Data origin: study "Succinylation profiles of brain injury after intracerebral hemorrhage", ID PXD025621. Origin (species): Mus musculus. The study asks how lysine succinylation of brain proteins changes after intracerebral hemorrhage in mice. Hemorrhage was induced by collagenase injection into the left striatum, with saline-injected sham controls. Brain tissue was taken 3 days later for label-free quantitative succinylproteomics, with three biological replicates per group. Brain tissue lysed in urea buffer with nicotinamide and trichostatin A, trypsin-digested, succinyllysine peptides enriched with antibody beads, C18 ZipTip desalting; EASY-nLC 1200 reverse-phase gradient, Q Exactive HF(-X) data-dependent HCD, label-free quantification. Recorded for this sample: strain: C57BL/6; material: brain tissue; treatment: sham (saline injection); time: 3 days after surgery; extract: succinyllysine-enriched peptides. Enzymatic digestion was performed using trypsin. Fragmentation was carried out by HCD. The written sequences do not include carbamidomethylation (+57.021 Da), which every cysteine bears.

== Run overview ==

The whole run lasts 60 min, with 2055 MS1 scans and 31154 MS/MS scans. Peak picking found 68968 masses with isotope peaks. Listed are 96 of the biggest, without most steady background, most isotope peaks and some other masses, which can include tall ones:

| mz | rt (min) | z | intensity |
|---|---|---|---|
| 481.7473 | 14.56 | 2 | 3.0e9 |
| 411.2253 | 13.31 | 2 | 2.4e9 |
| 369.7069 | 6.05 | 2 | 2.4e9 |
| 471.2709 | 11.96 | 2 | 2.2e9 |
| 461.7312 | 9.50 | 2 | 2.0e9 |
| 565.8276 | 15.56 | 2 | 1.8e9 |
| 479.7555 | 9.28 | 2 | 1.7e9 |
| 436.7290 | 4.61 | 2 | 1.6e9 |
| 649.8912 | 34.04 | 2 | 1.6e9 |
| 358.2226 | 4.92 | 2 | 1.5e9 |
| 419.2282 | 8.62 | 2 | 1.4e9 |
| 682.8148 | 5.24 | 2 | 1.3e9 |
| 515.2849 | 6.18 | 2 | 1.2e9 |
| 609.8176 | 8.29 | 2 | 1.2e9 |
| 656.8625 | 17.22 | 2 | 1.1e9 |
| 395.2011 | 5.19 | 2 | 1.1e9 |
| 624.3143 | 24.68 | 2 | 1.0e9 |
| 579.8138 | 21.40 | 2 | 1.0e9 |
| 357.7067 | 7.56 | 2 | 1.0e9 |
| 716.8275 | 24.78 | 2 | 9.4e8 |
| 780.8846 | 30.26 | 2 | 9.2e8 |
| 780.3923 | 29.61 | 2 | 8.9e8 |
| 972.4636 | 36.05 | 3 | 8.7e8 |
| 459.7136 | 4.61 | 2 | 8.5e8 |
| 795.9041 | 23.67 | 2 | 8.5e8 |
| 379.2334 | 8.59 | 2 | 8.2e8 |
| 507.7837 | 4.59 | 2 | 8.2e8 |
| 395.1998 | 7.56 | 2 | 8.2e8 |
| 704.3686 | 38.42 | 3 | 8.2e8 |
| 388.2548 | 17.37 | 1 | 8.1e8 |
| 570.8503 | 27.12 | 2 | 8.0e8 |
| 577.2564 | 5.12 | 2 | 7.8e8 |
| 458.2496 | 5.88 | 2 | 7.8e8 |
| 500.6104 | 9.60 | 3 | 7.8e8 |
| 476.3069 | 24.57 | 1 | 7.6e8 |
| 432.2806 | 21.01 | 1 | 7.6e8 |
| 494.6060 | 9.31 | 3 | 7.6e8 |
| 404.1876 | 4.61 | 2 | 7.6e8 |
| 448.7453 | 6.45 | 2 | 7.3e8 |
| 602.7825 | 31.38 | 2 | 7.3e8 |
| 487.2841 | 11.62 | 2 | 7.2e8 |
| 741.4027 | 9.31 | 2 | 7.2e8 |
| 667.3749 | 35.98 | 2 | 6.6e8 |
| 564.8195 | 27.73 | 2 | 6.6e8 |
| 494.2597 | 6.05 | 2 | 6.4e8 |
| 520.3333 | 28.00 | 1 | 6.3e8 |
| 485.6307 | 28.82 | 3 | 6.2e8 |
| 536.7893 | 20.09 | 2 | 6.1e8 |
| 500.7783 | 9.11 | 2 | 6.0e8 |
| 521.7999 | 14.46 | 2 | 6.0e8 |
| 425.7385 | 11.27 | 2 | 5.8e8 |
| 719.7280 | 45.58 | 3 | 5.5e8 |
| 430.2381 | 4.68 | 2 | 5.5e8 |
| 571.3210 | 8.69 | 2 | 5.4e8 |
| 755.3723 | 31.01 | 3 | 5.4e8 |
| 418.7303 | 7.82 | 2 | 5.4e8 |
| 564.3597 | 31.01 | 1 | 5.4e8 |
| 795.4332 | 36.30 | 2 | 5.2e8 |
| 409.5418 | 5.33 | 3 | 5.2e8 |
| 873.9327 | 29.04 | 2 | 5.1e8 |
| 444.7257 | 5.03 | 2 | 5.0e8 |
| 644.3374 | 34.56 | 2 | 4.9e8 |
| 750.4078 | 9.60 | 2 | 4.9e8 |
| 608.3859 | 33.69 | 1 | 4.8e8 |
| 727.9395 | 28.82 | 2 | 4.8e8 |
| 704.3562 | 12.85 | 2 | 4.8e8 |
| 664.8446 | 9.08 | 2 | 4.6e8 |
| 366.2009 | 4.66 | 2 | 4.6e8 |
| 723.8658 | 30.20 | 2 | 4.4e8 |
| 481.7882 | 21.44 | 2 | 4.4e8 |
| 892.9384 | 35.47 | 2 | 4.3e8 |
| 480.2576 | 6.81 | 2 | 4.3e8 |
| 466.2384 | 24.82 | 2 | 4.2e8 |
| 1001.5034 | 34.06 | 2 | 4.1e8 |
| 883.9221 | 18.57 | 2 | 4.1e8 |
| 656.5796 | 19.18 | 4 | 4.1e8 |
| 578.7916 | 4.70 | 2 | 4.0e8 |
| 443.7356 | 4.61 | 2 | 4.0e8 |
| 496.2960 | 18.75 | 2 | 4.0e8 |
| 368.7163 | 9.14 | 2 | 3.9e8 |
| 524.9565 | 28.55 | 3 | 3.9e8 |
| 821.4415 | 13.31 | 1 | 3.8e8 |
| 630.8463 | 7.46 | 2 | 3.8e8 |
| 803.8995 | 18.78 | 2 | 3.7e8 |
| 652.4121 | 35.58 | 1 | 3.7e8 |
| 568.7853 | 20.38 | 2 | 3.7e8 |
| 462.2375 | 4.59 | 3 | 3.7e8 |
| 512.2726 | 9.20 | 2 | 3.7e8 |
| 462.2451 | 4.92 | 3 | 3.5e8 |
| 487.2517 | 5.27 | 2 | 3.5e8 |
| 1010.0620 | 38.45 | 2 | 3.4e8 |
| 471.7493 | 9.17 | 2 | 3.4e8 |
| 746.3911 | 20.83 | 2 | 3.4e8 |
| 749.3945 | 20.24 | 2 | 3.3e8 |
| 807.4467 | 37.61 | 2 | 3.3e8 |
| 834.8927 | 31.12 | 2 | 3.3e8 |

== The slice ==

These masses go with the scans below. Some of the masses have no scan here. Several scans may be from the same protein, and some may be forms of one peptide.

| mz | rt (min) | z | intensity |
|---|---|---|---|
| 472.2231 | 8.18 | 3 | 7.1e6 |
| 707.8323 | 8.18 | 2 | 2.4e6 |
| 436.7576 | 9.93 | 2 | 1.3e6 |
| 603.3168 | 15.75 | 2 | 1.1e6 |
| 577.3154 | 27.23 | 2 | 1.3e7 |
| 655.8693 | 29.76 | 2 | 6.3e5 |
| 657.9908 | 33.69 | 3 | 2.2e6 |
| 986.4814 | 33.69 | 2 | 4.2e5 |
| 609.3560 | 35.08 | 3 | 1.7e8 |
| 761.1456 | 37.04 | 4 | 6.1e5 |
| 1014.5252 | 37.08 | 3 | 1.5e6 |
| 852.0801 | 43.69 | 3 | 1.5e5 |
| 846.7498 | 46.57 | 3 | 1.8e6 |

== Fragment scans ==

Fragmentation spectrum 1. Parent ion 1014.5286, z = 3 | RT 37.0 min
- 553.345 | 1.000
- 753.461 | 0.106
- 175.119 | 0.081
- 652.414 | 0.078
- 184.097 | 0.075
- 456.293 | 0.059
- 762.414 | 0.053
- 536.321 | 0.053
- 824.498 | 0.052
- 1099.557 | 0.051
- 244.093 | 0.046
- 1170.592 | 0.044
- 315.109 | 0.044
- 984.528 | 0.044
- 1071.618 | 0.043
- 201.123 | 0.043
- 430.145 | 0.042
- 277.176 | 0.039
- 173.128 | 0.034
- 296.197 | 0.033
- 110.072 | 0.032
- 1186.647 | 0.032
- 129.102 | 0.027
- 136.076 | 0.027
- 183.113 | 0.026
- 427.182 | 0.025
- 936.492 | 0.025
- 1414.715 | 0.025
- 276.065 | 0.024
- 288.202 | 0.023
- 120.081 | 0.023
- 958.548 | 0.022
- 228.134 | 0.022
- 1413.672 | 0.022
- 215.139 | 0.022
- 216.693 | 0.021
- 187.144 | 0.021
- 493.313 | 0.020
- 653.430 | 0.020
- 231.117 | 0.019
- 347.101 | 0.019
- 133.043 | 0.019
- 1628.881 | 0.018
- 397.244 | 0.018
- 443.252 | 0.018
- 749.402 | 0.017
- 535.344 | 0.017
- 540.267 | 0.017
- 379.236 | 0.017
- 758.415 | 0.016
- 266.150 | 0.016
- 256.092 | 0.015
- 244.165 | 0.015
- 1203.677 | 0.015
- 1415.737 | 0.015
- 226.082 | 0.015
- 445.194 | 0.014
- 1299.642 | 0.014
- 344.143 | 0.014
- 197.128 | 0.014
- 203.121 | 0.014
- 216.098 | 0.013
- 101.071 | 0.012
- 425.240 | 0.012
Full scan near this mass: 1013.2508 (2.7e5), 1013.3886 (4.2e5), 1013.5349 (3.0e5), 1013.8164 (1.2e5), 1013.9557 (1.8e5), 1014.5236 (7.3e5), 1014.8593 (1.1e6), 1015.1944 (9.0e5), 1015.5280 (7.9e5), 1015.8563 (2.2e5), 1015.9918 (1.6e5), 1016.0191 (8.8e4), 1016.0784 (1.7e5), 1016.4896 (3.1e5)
Match: VTLEYRPVIDK(succ)TLNEADCATVPPAIR (99%)
Peaks accounted for: 133.043 is immonium C(cam), 136.076 is immonium Y, 173.128 is a2+, 175.119 is y1+, 183.113 is b2-H2O+, 187.144 is int. TL-CO, 197.128 is int. PV, 201.123 is b2+, 215.139 is int. TL, 216.098 is int. NE-CO, 226.082 is int. NE-H2O, 228.134 is int. LN, 244.093 is int. NE, 266.150 is int. PPA, 276.065 is int. DC, 277.176 is y5++, 288.202 is y2+, 296.197 is b3-H2O+, 344.143 is int. DK(succ), 347.101 is int. ADC, 379.236 is int. PPAI, 425.240 is b4-H2O+, 427.182 is int. DK(succ)T-H2O, 443.252 is b4+, 445.194 is int. DK(succ)T, 456.293 is y4+, 553.345 is y5+, 652.414 is y6+, 749.402 is b12-H2O++, 753.461 is y7+, 762.414 is b6+, 824.498 is y8+, 936.492 is b15++, 984.528 is y9+, 1071.618 is b9+, 1099.557 is y10+, 1170.592 is y11+, 1186.647 is b10+, 1299.642 is y12+, 1413.672 is y13+, 1628.881 is b13+

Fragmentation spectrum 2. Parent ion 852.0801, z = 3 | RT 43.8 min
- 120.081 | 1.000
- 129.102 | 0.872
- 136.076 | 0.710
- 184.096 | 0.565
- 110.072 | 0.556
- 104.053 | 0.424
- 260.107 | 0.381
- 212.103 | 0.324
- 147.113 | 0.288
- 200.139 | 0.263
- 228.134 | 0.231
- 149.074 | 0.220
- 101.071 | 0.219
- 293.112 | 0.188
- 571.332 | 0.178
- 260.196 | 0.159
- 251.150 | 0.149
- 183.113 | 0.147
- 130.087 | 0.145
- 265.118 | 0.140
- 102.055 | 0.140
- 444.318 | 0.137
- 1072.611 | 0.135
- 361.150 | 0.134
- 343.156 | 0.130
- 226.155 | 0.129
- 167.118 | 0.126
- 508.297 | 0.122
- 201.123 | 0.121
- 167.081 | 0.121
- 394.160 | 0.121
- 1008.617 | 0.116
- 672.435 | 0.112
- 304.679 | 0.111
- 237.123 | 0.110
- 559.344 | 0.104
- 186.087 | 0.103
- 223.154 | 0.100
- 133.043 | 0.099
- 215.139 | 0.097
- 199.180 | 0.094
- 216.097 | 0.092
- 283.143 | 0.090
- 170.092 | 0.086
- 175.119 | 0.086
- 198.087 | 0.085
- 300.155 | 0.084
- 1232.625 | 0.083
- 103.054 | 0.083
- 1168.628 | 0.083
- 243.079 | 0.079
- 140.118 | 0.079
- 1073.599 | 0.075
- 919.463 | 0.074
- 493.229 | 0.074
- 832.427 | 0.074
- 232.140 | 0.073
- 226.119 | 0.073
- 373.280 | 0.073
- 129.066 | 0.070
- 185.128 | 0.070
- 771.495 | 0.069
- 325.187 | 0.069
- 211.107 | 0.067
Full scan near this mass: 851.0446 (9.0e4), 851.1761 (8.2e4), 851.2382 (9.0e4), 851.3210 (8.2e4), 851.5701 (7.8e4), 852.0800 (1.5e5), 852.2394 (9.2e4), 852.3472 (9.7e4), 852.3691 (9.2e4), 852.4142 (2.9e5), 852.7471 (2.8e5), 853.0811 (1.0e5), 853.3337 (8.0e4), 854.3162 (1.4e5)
Match: MQTYEVDLNK(succ)CGPM(ox)VLDALIK (99%)
Peaks accounted for: 101.071 is immonium Q, 102.055 is immonium E, 104.053 is immonium M, 129.102 is y1-H2O+, 130.087 is y1-NH3+, 133.043 is immonium C(cam), 136.076 is immonium Y, 147.113 is y1+, 243.079 is b2-NH3+, 260.107 is b2+, 260.196 is y2+, 300.155 is int. LDA, 361.150 is b3+, 373.280 is y3+, 394.160 is int. TYE, 444.318 is y4+, 493.229 is int. TYEV, 508.297 is y9++, 559.344 is y5+, 672.435 is y6+, 771.495 is y7+, 1072.611 is y10+, 1232.625 is y11+

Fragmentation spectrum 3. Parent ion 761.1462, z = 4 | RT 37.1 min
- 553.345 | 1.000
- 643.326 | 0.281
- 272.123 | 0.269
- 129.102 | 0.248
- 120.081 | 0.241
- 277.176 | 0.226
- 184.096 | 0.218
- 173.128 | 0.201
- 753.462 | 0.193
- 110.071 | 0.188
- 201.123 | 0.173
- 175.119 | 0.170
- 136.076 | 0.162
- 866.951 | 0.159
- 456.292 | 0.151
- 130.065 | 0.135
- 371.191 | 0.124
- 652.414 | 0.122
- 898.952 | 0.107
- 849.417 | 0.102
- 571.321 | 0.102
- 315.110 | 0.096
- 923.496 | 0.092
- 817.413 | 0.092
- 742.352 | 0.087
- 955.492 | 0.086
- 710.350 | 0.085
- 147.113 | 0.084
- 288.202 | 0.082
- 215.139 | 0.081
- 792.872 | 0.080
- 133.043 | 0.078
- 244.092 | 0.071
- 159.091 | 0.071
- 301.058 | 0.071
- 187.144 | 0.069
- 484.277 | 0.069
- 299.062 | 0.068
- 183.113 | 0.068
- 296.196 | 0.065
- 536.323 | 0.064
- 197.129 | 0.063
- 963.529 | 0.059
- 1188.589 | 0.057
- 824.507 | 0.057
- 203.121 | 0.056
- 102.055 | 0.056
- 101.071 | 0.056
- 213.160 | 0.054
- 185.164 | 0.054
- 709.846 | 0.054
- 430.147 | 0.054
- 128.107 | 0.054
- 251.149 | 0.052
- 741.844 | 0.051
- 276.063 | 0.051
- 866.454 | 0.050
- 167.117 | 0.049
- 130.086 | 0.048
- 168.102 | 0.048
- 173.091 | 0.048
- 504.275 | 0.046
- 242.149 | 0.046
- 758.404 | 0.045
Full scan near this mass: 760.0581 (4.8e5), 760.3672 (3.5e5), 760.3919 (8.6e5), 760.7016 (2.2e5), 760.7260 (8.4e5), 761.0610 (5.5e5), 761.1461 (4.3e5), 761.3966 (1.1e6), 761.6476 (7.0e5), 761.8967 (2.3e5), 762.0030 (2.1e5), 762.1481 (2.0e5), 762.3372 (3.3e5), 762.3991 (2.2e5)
The same neutral mass as scan 1, in a different charge state and at about the same time. The peaks in common include that scan's y1+, y2+, y4+, y5+, y5++, y6+, y7+ and y8+.
Match: VTLEYRPVIDK(succ)TLNEADCATVPPAIR (90%)
Peaks accounted for: 102.055 is immonium E, 133.043 is immonium C(cam), 136.076 is immonium Y, 173.128 is a2+, 175.119 is y1+, 183.113 is b2-H2O+, 201.123 is b2+, 277.176 is y5++, 288.202 is y2+, 296.196 is b3-H2O+, 456.292 is y4+, 553.345 is y5+, 652.414 is y6+, 753.462 is y7+, 758.404 is b12++, 824.507 is y8+

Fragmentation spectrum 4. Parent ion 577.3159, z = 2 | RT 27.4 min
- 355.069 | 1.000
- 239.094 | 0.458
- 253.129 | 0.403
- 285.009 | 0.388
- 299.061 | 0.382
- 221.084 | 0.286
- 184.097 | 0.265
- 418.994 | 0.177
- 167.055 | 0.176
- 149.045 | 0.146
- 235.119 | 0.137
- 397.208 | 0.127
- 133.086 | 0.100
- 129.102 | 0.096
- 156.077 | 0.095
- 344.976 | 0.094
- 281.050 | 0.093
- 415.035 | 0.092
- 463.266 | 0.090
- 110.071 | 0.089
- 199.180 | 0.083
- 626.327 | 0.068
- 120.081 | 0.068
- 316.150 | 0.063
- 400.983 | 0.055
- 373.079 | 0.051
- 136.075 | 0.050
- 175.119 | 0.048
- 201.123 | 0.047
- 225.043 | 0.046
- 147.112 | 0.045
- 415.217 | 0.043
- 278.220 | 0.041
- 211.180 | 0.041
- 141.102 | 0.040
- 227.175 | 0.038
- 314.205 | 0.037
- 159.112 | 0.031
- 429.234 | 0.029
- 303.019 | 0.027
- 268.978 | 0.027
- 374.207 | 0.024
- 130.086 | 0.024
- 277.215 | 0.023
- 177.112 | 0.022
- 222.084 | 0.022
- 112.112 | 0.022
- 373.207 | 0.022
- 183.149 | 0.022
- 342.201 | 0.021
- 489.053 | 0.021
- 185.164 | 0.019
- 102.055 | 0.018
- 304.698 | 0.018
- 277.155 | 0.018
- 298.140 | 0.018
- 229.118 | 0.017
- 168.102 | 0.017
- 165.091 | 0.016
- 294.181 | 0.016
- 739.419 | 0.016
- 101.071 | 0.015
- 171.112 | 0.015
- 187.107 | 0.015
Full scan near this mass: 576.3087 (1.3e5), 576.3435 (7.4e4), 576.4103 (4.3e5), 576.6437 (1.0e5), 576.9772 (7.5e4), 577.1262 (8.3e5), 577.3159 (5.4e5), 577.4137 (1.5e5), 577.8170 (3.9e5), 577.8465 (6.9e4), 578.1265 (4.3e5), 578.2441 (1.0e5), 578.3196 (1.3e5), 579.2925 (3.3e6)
Match: VSK(succ)IYPLPH (90%)
Peaks accounted for: 110.071 is immonium H, 136.075 is immonium Y, 156.077 is y1+, 159.112 is a2+, 187.107 is b2+, 235.119 is y2-H2O+, 253.129 is y2+, 397.208 is b3-H2O+, 415.217 is b3+, 463.266 is y4+, 626.327 is y5+, 739.419 is y6+

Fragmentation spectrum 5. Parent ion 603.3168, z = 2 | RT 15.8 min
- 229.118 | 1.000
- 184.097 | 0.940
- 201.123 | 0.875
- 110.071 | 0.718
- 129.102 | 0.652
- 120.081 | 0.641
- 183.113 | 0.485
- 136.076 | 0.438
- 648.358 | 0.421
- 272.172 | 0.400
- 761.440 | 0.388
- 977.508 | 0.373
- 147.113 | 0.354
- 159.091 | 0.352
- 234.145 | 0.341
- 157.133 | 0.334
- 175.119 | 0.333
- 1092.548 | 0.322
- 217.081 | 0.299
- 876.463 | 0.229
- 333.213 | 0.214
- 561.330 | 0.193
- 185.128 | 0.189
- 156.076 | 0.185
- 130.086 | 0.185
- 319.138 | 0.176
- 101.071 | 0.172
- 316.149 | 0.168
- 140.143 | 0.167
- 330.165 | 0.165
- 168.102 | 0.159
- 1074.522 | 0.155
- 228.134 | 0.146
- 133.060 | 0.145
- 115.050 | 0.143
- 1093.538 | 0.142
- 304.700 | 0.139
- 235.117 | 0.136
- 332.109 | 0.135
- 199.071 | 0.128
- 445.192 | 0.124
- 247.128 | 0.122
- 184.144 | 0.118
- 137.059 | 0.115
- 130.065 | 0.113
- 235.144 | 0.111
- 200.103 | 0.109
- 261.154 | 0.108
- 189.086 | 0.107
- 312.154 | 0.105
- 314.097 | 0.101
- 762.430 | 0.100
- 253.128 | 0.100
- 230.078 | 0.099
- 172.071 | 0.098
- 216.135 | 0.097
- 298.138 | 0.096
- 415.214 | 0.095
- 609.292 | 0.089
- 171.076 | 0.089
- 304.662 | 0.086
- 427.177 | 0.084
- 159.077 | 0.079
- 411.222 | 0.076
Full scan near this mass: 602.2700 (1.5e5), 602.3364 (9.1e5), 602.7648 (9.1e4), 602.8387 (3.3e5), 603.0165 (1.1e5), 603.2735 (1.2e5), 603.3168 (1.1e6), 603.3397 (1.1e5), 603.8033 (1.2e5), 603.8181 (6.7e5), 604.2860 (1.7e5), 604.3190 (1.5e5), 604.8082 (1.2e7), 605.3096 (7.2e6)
Match: IDTDLSK(succ)VSK (99%)
Peaks accounted for: 129.102 is y1-H2O+, 130.086 is y1-NH3+, 147.113 is y1+, 201.123 is a2+, 216.135 is y2-H2O+, 229.118 is b2+, 234.145 is y2+, 298.138 is int. DLS-H2O, 312.154 is b3-H2O+, 314.097 is int. DTD-H2O, 316.149 is int. DLS, 330.165 is b3+, 332.109 is int. DTD, 333.213 is y3+, 427.177 is b4-H2O+, 445.192 is b4+, 561.330 is y4+, 648.358 is y5+, 761.440 is y6+, 876.463 is y7+, 977.508 is y8+, 1074.522 is y9-H2O+, 1092.548 is y9+

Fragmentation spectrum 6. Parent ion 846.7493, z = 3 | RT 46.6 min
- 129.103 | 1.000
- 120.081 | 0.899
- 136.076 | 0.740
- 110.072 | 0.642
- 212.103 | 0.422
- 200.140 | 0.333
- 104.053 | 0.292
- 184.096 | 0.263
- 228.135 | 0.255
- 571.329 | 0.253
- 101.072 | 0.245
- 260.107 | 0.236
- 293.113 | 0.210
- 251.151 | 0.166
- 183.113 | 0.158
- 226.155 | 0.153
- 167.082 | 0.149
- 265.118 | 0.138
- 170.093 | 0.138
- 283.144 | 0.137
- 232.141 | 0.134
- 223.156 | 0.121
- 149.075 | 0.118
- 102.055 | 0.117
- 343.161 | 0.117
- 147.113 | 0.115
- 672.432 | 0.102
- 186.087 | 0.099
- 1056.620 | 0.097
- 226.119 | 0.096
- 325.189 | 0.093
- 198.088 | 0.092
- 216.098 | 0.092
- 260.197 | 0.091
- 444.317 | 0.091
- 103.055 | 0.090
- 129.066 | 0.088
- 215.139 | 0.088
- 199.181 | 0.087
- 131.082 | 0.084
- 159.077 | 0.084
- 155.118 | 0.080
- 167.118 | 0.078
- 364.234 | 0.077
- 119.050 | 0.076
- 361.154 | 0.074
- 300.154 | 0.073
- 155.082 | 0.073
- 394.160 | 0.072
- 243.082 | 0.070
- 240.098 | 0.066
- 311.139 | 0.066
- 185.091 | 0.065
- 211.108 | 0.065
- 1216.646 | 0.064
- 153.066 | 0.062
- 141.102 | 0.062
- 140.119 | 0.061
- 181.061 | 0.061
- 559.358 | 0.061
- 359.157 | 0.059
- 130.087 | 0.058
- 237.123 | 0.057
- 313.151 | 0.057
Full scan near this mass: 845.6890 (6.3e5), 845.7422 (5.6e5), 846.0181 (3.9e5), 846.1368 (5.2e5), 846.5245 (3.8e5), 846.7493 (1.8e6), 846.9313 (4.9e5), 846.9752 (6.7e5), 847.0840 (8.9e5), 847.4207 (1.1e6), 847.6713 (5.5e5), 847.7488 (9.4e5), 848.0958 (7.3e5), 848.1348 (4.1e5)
Relative to scan 2, the neutral mass is about 15.99 Da lighter. The peaks in common include that scan's b2+, b3+, y1+, y2+, y4+ and y6+. Moved by the same mass: that scan's y10+ to 1056.620, y11+ to 1216.646.
Match: MQTYEVDLNK(succ)CGPMVLDALIK (90%)
Peaks accounted for: 101.072 is immonium Q, 102.055 is immonium E, 104.053 is immonium M, 129.103 is y1-H2O+, 130.087 is y1-NH3+, 136.076 is immonium Y, 147.113 is y1+, 243.082 is b2-NH3+, 260.107 is b2+, 260.197 is y2+, 361.154 is b3+, 444.317 is y4+, 672.432 is y6+, 1056.620 is y10+, 1216.646 is y11+

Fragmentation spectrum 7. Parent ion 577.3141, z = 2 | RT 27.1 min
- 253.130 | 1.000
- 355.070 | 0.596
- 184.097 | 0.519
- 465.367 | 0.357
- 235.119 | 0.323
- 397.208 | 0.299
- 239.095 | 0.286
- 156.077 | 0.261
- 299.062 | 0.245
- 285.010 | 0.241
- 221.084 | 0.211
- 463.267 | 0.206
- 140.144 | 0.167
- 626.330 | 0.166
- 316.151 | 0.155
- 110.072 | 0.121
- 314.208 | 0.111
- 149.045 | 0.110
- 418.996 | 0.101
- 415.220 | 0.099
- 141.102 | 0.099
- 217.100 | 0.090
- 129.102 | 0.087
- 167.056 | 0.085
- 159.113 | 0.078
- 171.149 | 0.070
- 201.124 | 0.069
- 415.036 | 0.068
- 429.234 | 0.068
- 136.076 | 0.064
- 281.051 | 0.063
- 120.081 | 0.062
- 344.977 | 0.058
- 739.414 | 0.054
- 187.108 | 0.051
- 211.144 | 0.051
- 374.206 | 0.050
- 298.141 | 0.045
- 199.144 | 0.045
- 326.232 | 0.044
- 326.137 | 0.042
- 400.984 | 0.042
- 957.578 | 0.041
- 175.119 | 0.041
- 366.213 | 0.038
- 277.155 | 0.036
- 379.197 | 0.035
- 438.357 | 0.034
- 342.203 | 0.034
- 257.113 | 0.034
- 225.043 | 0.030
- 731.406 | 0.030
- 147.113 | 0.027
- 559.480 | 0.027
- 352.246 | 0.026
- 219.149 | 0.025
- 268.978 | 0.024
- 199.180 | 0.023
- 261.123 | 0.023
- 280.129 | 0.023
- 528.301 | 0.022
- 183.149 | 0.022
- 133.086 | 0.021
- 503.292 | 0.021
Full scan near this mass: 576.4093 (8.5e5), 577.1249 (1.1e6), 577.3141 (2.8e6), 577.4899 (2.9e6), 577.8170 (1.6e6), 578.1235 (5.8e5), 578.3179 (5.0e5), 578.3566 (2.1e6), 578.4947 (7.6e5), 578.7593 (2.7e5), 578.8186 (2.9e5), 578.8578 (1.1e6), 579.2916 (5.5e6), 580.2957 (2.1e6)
The same precursor as scan 4 and at about the same time. The peaks in common include scan 4's b2+, b3+, y1+, y2+, y4+, y5+ and y6+.
Match: VSK(succ)IYPLPH (90%)
Peaks accounted for: 110.072 is immonium H, 136.076 is immonium Y, 156.077 is y1+, 159.113 is a2+, 187.108 is b2+, 235.119 is y2-H2O+, 253.130 is y2+, 366.213 is y3+, 374.206 is int. IYP, 397.208 is b3-H2O+, 415.220 is b3+, 429.234 is int. SK(succ)I, 463.267 is y4+, 528.301 is b4+, 626.330 is y5+, 739.414 is y6+

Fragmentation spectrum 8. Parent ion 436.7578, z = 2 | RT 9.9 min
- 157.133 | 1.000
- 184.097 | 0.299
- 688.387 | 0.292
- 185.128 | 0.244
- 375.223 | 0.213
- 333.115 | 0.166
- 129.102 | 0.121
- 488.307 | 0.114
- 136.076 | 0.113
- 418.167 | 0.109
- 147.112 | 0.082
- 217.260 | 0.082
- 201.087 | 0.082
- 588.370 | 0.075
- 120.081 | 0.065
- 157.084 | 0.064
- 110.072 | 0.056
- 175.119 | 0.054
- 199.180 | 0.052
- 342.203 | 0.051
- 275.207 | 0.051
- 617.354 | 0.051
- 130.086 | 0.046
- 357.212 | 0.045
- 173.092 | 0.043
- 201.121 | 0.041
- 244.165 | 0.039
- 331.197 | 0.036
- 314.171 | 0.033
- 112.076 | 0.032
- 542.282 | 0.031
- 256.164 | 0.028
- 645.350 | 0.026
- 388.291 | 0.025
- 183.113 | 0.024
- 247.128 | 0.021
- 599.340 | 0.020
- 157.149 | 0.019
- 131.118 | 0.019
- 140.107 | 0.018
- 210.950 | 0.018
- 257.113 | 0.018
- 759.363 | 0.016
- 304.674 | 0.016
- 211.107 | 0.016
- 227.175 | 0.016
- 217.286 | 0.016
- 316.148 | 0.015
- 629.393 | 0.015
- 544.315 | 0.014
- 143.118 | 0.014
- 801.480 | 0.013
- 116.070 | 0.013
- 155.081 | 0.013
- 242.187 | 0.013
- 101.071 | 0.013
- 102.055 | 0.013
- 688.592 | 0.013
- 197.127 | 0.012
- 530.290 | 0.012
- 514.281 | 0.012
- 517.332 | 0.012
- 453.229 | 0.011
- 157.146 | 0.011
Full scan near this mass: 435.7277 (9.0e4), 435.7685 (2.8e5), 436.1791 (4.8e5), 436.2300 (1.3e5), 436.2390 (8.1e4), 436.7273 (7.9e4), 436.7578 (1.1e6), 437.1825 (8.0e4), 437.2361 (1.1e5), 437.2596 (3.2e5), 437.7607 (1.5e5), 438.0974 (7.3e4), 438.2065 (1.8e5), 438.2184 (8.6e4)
Match: AIAEIK(succ)K (98%)
Peaks accounted for: 102.055 is immonium E, 129.102 is y1-H2O+, 130.086 is y1-NH3+, 147.112 is y1+, 157.133 is a2+, 173.092 is int. AE-CO, 185.128 is b2+, 201.087 is int. AE, 256.164 is b3+, 314.171 is int. IAE, 342.203 is int. IK(succ), 357.212 is y2-H2O+, 375.223 is y2+, 488.307 is y3+, 542.282 is int. AEIK(succ), 599.340 is y4-H2O+, 617.354 is y4+, 688.387 is y5+, 801.480 is y6+

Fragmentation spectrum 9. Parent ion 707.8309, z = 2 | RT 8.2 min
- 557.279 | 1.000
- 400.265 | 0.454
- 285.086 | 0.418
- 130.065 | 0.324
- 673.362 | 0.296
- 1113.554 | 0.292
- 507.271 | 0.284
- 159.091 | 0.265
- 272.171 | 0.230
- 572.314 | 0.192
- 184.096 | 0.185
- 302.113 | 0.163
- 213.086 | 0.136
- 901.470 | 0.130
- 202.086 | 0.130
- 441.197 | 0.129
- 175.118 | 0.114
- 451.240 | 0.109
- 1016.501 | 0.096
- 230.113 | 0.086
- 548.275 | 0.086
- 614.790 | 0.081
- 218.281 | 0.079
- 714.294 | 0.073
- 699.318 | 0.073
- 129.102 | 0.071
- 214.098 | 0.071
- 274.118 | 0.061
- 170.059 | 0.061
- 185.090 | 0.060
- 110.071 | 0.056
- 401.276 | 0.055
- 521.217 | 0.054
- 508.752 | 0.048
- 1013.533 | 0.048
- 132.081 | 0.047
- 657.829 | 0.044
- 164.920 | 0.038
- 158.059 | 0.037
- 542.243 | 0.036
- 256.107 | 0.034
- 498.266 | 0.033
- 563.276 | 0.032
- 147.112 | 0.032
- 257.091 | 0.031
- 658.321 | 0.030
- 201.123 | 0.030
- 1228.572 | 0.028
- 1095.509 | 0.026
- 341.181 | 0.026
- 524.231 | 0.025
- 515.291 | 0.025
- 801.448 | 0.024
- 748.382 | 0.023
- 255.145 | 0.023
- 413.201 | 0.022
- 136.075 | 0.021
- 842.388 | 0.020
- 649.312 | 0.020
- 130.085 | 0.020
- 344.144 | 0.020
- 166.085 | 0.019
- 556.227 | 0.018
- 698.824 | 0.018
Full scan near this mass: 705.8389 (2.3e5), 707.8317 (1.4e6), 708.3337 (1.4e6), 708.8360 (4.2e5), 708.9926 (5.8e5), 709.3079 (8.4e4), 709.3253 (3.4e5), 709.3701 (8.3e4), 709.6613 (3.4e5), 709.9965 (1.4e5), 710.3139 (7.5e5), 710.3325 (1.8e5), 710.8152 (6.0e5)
Match: WDPDK(succ)TGDKPR (99%)
Peaks accounted for: 159.091 is immonium W, 175.118 is y1+, 185.090 is int. DP-CO, 213.086 is int. DP, 255.145 is y2-NH3+, 272.171 is y2+, 274.118 is a2+, 302.113 is b2+, 341.181 is int. DKP, 344.144 is int. DK(succ), 400.265 is y3+, 441.197 is int. PDK(succ), 451.240 is y7++, 498.266 is y4-NH3+, 508.752 is y8++, 515.291 is y4+, 542.243 is int. PDK(succ)T, 548.275 is y9-H2O++, 556.227 is int. DPDK(succ), 557.279 is y9++, 572.314 is y5+, 614.790 is y10++, 673.362 is y6+, 698.824 is precursor-H2O++, 699.318 is precursor-NH3++, 714.294 is int. PDK(succ)TGD, 901.470 is y7+, 1016.501 is y8+, 1113.554 is y9+, 1228.572 is y10+

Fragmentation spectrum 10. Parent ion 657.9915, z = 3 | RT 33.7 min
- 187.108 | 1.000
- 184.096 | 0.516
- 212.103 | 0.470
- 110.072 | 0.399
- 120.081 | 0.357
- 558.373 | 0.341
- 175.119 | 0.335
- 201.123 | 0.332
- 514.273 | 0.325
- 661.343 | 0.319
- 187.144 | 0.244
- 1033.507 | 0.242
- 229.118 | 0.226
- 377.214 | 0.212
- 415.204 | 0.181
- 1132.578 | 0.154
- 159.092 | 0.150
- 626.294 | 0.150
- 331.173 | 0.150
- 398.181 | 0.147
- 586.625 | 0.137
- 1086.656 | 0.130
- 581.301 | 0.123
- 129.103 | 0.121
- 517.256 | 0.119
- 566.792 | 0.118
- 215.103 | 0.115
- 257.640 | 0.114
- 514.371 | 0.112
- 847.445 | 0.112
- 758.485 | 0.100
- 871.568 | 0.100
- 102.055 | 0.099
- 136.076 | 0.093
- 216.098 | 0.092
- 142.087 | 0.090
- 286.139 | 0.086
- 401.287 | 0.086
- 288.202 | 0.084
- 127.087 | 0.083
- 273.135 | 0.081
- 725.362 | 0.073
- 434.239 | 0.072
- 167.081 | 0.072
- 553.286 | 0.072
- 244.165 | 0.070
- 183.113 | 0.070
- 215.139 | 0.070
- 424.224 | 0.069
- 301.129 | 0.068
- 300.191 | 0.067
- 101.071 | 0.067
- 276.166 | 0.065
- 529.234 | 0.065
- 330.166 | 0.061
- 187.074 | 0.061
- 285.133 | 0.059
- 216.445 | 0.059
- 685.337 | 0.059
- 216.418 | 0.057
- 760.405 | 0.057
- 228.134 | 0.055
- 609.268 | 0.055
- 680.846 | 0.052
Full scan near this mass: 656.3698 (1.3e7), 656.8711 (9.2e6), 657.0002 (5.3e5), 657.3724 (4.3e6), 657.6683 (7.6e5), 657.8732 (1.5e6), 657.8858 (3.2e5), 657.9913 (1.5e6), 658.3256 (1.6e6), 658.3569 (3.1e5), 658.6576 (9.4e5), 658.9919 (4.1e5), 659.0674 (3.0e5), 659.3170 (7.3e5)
Match: DVPNWK(succ)VGESVFHTTR (99%)
Peaks accounted for: 102.055 is immonium E, 110.072 is immonium H, 120.081 is immonium F, 159.092 is immonium W, 175.119 is y1+, 187.108 is a2+, 212.103 is int. PN, 215.103 is b2+, 257.640 is y4++, 273.135 is int. NW-CO, 276.166 is y2+, 285.133 is int. FH, 286.139 is int. VGE, 301.129 is int. NW, 331.173 is y5++, 377.214 is y3+, 398.181 is int. PNW, 424.224 is y7++, 514.273 is y4+, 517.256 is y9++, 566.792 is y10++, 586.625 is y14+++, 626.294 is int. PNWK(succ), 661.343 is y5+, 680.846 is y11++, 725.362 is int. PNWK(succ)V, 760.405 is y6+, 847.445 is y7+, 1033.507 is y9+, 1132.578 is y10+

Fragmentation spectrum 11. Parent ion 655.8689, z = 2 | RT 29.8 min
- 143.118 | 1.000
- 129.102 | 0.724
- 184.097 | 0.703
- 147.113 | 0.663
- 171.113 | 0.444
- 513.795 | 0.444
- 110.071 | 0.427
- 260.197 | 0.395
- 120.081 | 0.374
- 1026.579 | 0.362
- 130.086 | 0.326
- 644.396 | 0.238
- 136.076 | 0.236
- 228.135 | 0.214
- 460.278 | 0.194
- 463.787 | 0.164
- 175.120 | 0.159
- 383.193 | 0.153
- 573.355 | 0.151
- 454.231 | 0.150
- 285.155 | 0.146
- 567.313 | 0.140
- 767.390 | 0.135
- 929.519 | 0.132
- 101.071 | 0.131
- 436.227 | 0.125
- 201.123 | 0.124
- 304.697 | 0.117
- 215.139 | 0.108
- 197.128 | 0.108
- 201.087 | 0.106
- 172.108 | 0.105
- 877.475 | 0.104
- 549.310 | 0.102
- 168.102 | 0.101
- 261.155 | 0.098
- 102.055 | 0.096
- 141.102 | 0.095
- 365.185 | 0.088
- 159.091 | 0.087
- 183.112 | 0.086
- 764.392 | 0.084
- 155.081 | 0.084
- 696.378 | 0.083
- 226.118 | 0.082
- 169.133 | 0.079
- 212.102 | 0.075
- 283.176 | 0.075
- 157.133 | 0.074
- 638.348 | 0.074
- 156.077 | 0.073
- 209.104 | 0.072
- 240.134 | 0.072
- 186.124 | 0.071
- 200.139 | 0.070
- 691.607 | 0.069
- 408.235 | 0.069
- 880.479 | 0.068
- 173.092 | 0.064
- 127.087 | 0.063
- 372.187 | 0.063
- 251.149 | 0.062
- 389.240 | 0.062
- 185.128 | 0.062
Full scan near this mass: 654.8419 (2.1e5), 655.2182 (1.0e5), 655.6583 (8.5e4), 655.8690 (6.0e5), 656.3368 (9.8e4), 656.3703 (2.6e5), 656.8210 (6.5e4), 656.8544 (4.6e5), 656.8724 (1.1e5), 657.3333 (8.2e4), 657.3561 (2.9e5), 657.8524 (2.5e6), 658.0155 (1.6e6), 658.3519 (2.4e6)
Match: GLNPGK(succ)AIAEIK (99%)
Peaks accounted for: 102.055 is immonium E, 127.087 is int. PG-CO, 129.102 is y1-H2O+, 130.086 is y1-NH3+, 143.118 is a2+, 147.113 is y1+, 155.081 is int. PG, 157.133 is int. AI-CO, 171.113 is b2+, 173.092 is int. AE-CO, 185.128 is int. AI, 200.139 is int. LN-CO, 201.087 is int. AE, 212.102 is int. NP, 228.135 is int. LN, 260.197 is y2+, 285.155 is b3+, 365.185 is b4-NH3+, 383.193 is int. PGK(succ), 389.240 is y3+, 454.231 is int. PGK(succ)A, 460.278 is y4+, 513.795 is y9++, 567.313 is int. PGK(succ)AI, 573.355 is y5+, 638.348 is int. PGK(succ)AIA, 644.396 is y6+, 929.519 is y8+, 1026.579 is y9+

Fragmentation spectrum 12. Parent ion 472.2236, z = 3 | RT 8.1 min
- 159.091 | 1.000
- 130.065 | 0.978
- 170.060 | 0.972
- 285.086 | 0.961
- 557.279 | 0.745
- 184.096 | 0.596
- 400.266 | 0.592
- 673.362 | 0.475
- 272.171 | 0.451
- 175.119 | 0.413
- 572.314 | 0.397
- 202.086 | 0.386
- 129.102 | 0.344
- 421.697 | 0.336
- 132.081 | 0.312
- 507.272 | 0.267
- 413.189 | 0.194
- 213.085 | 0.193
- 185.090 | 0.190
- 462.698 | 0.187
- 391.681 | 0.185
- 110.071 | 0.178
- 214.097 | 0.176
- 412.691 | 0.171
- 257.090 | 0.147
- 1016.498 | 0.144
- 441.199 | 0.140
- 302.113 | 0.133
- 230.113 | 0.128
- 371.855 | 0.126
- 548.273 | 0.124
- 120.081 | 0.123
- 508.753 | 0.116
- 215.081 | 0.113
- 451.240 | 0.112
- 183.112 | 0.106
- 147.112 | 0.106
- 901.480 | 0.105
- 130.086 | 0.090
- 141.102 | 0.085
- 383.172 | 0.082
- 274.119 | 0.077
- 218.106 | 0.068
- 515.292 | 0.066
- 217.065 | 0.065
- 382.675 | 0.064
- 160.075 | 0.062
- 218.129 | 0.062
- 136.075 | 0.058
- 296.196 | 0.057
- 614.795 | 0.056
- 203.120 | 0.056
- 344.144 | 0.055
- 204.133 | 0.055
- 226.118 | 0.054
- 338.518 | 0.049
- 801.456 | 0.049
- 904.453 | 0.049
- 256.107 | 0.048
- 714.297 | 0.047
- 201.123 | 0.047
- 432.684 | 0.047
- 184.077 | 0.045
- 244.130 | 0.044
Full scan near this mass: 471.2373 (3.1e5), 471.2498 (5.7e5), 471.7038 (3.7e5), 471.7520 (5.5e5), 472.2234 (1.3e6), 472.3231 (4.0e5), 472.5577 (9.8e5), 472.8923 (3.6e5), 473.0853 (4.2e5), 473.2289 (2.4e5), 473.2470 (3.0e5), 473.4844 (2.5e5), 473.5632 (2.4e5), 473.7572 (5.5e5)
The same neutral mass as scan 9, in a different charge state and at about the same time. The peaks in common include scan 9's y5+, y6+, y7+, y7++, y8+, y8++, y9++ and y10++.
Match: WDPDK(succ)TGDKPR (99%)
Peaks accounted for: 159.091 is immonium W, 175.119 is y1+, 272.171 is y2+, 274.119 is a2+, 302.113 is b2+, 371.855 is y9+++, 400.266 is y3+, 441.199 is int. PDK(succ), 451.240 is y7++, 508.753 is y8++, 515.292 is y4+, 548.273 is y9-H2O++, 557.279 is y9++, 572.314 is y5+, 614.795 is y10++, 673.362 is y6+, 714.297 is int. PDK(succ)TGD, 901.480 is y7+, 1016.498 is y8+

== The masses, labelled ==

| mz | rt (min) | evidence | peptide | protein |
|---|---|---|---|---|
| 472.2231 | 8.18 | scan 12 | WDPDK(succ)TGDKPR | Sdhb |
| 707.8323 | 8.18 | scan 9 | WDPDK(succ)TGDKPR | Sdhb |
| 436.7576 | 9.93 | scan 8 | AIAEIK(succ)K | Sdhb (or a close relative) |
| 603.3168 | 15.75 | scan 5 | IDTDLSK(succ)VSK | Sdhb |
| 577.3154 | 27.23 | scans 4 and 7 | VSK(succ)IYPLPH | Sdhb |
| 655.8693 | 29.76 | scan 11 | GLNPGK(succ)AIAEIK | Sdhb |
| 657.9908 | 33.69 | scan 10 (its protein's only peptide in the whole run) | DVPNWK(succ)VGESVFHTTR | Ndufa13 (rests on one peptide) |
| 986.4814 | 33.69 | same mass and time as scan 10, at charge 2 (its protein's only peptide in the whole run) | DVPNWK(succ)VGESVFHTTR | Ndufa13 (rests on one peptide) |
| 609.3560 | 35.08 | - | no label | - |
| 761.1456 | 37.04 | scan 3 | VTLEYRPVIDK(succ)TLNEADCATVPPAIR | Sdha |
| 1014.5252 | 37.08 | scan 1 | VTLEYRPVIDK(succ)TLNEADCATVPPAIR | Sdha |
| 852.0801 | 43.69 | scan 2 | MQTYEVDLNK(succ)CGPM(ox)VLDALIK | Sdhb |
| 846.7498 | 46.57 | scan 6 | MQTYEVDLNK(succ)CGPMVLDALIK | Sdhb |

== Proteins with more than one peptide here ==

- Scans 2, 4, 5, 6, 7, 8, 9, 11 and 12: 6 peptides of Succinate dehydrogenase [ubiquinone] iron-sulfur subunit, mitochondrial (Sdhb, Q9CQA3). These scans cover residues 49-80, 119-134 and 258-270 of its 282 residues. 1 of the peptides could also come from a close relative.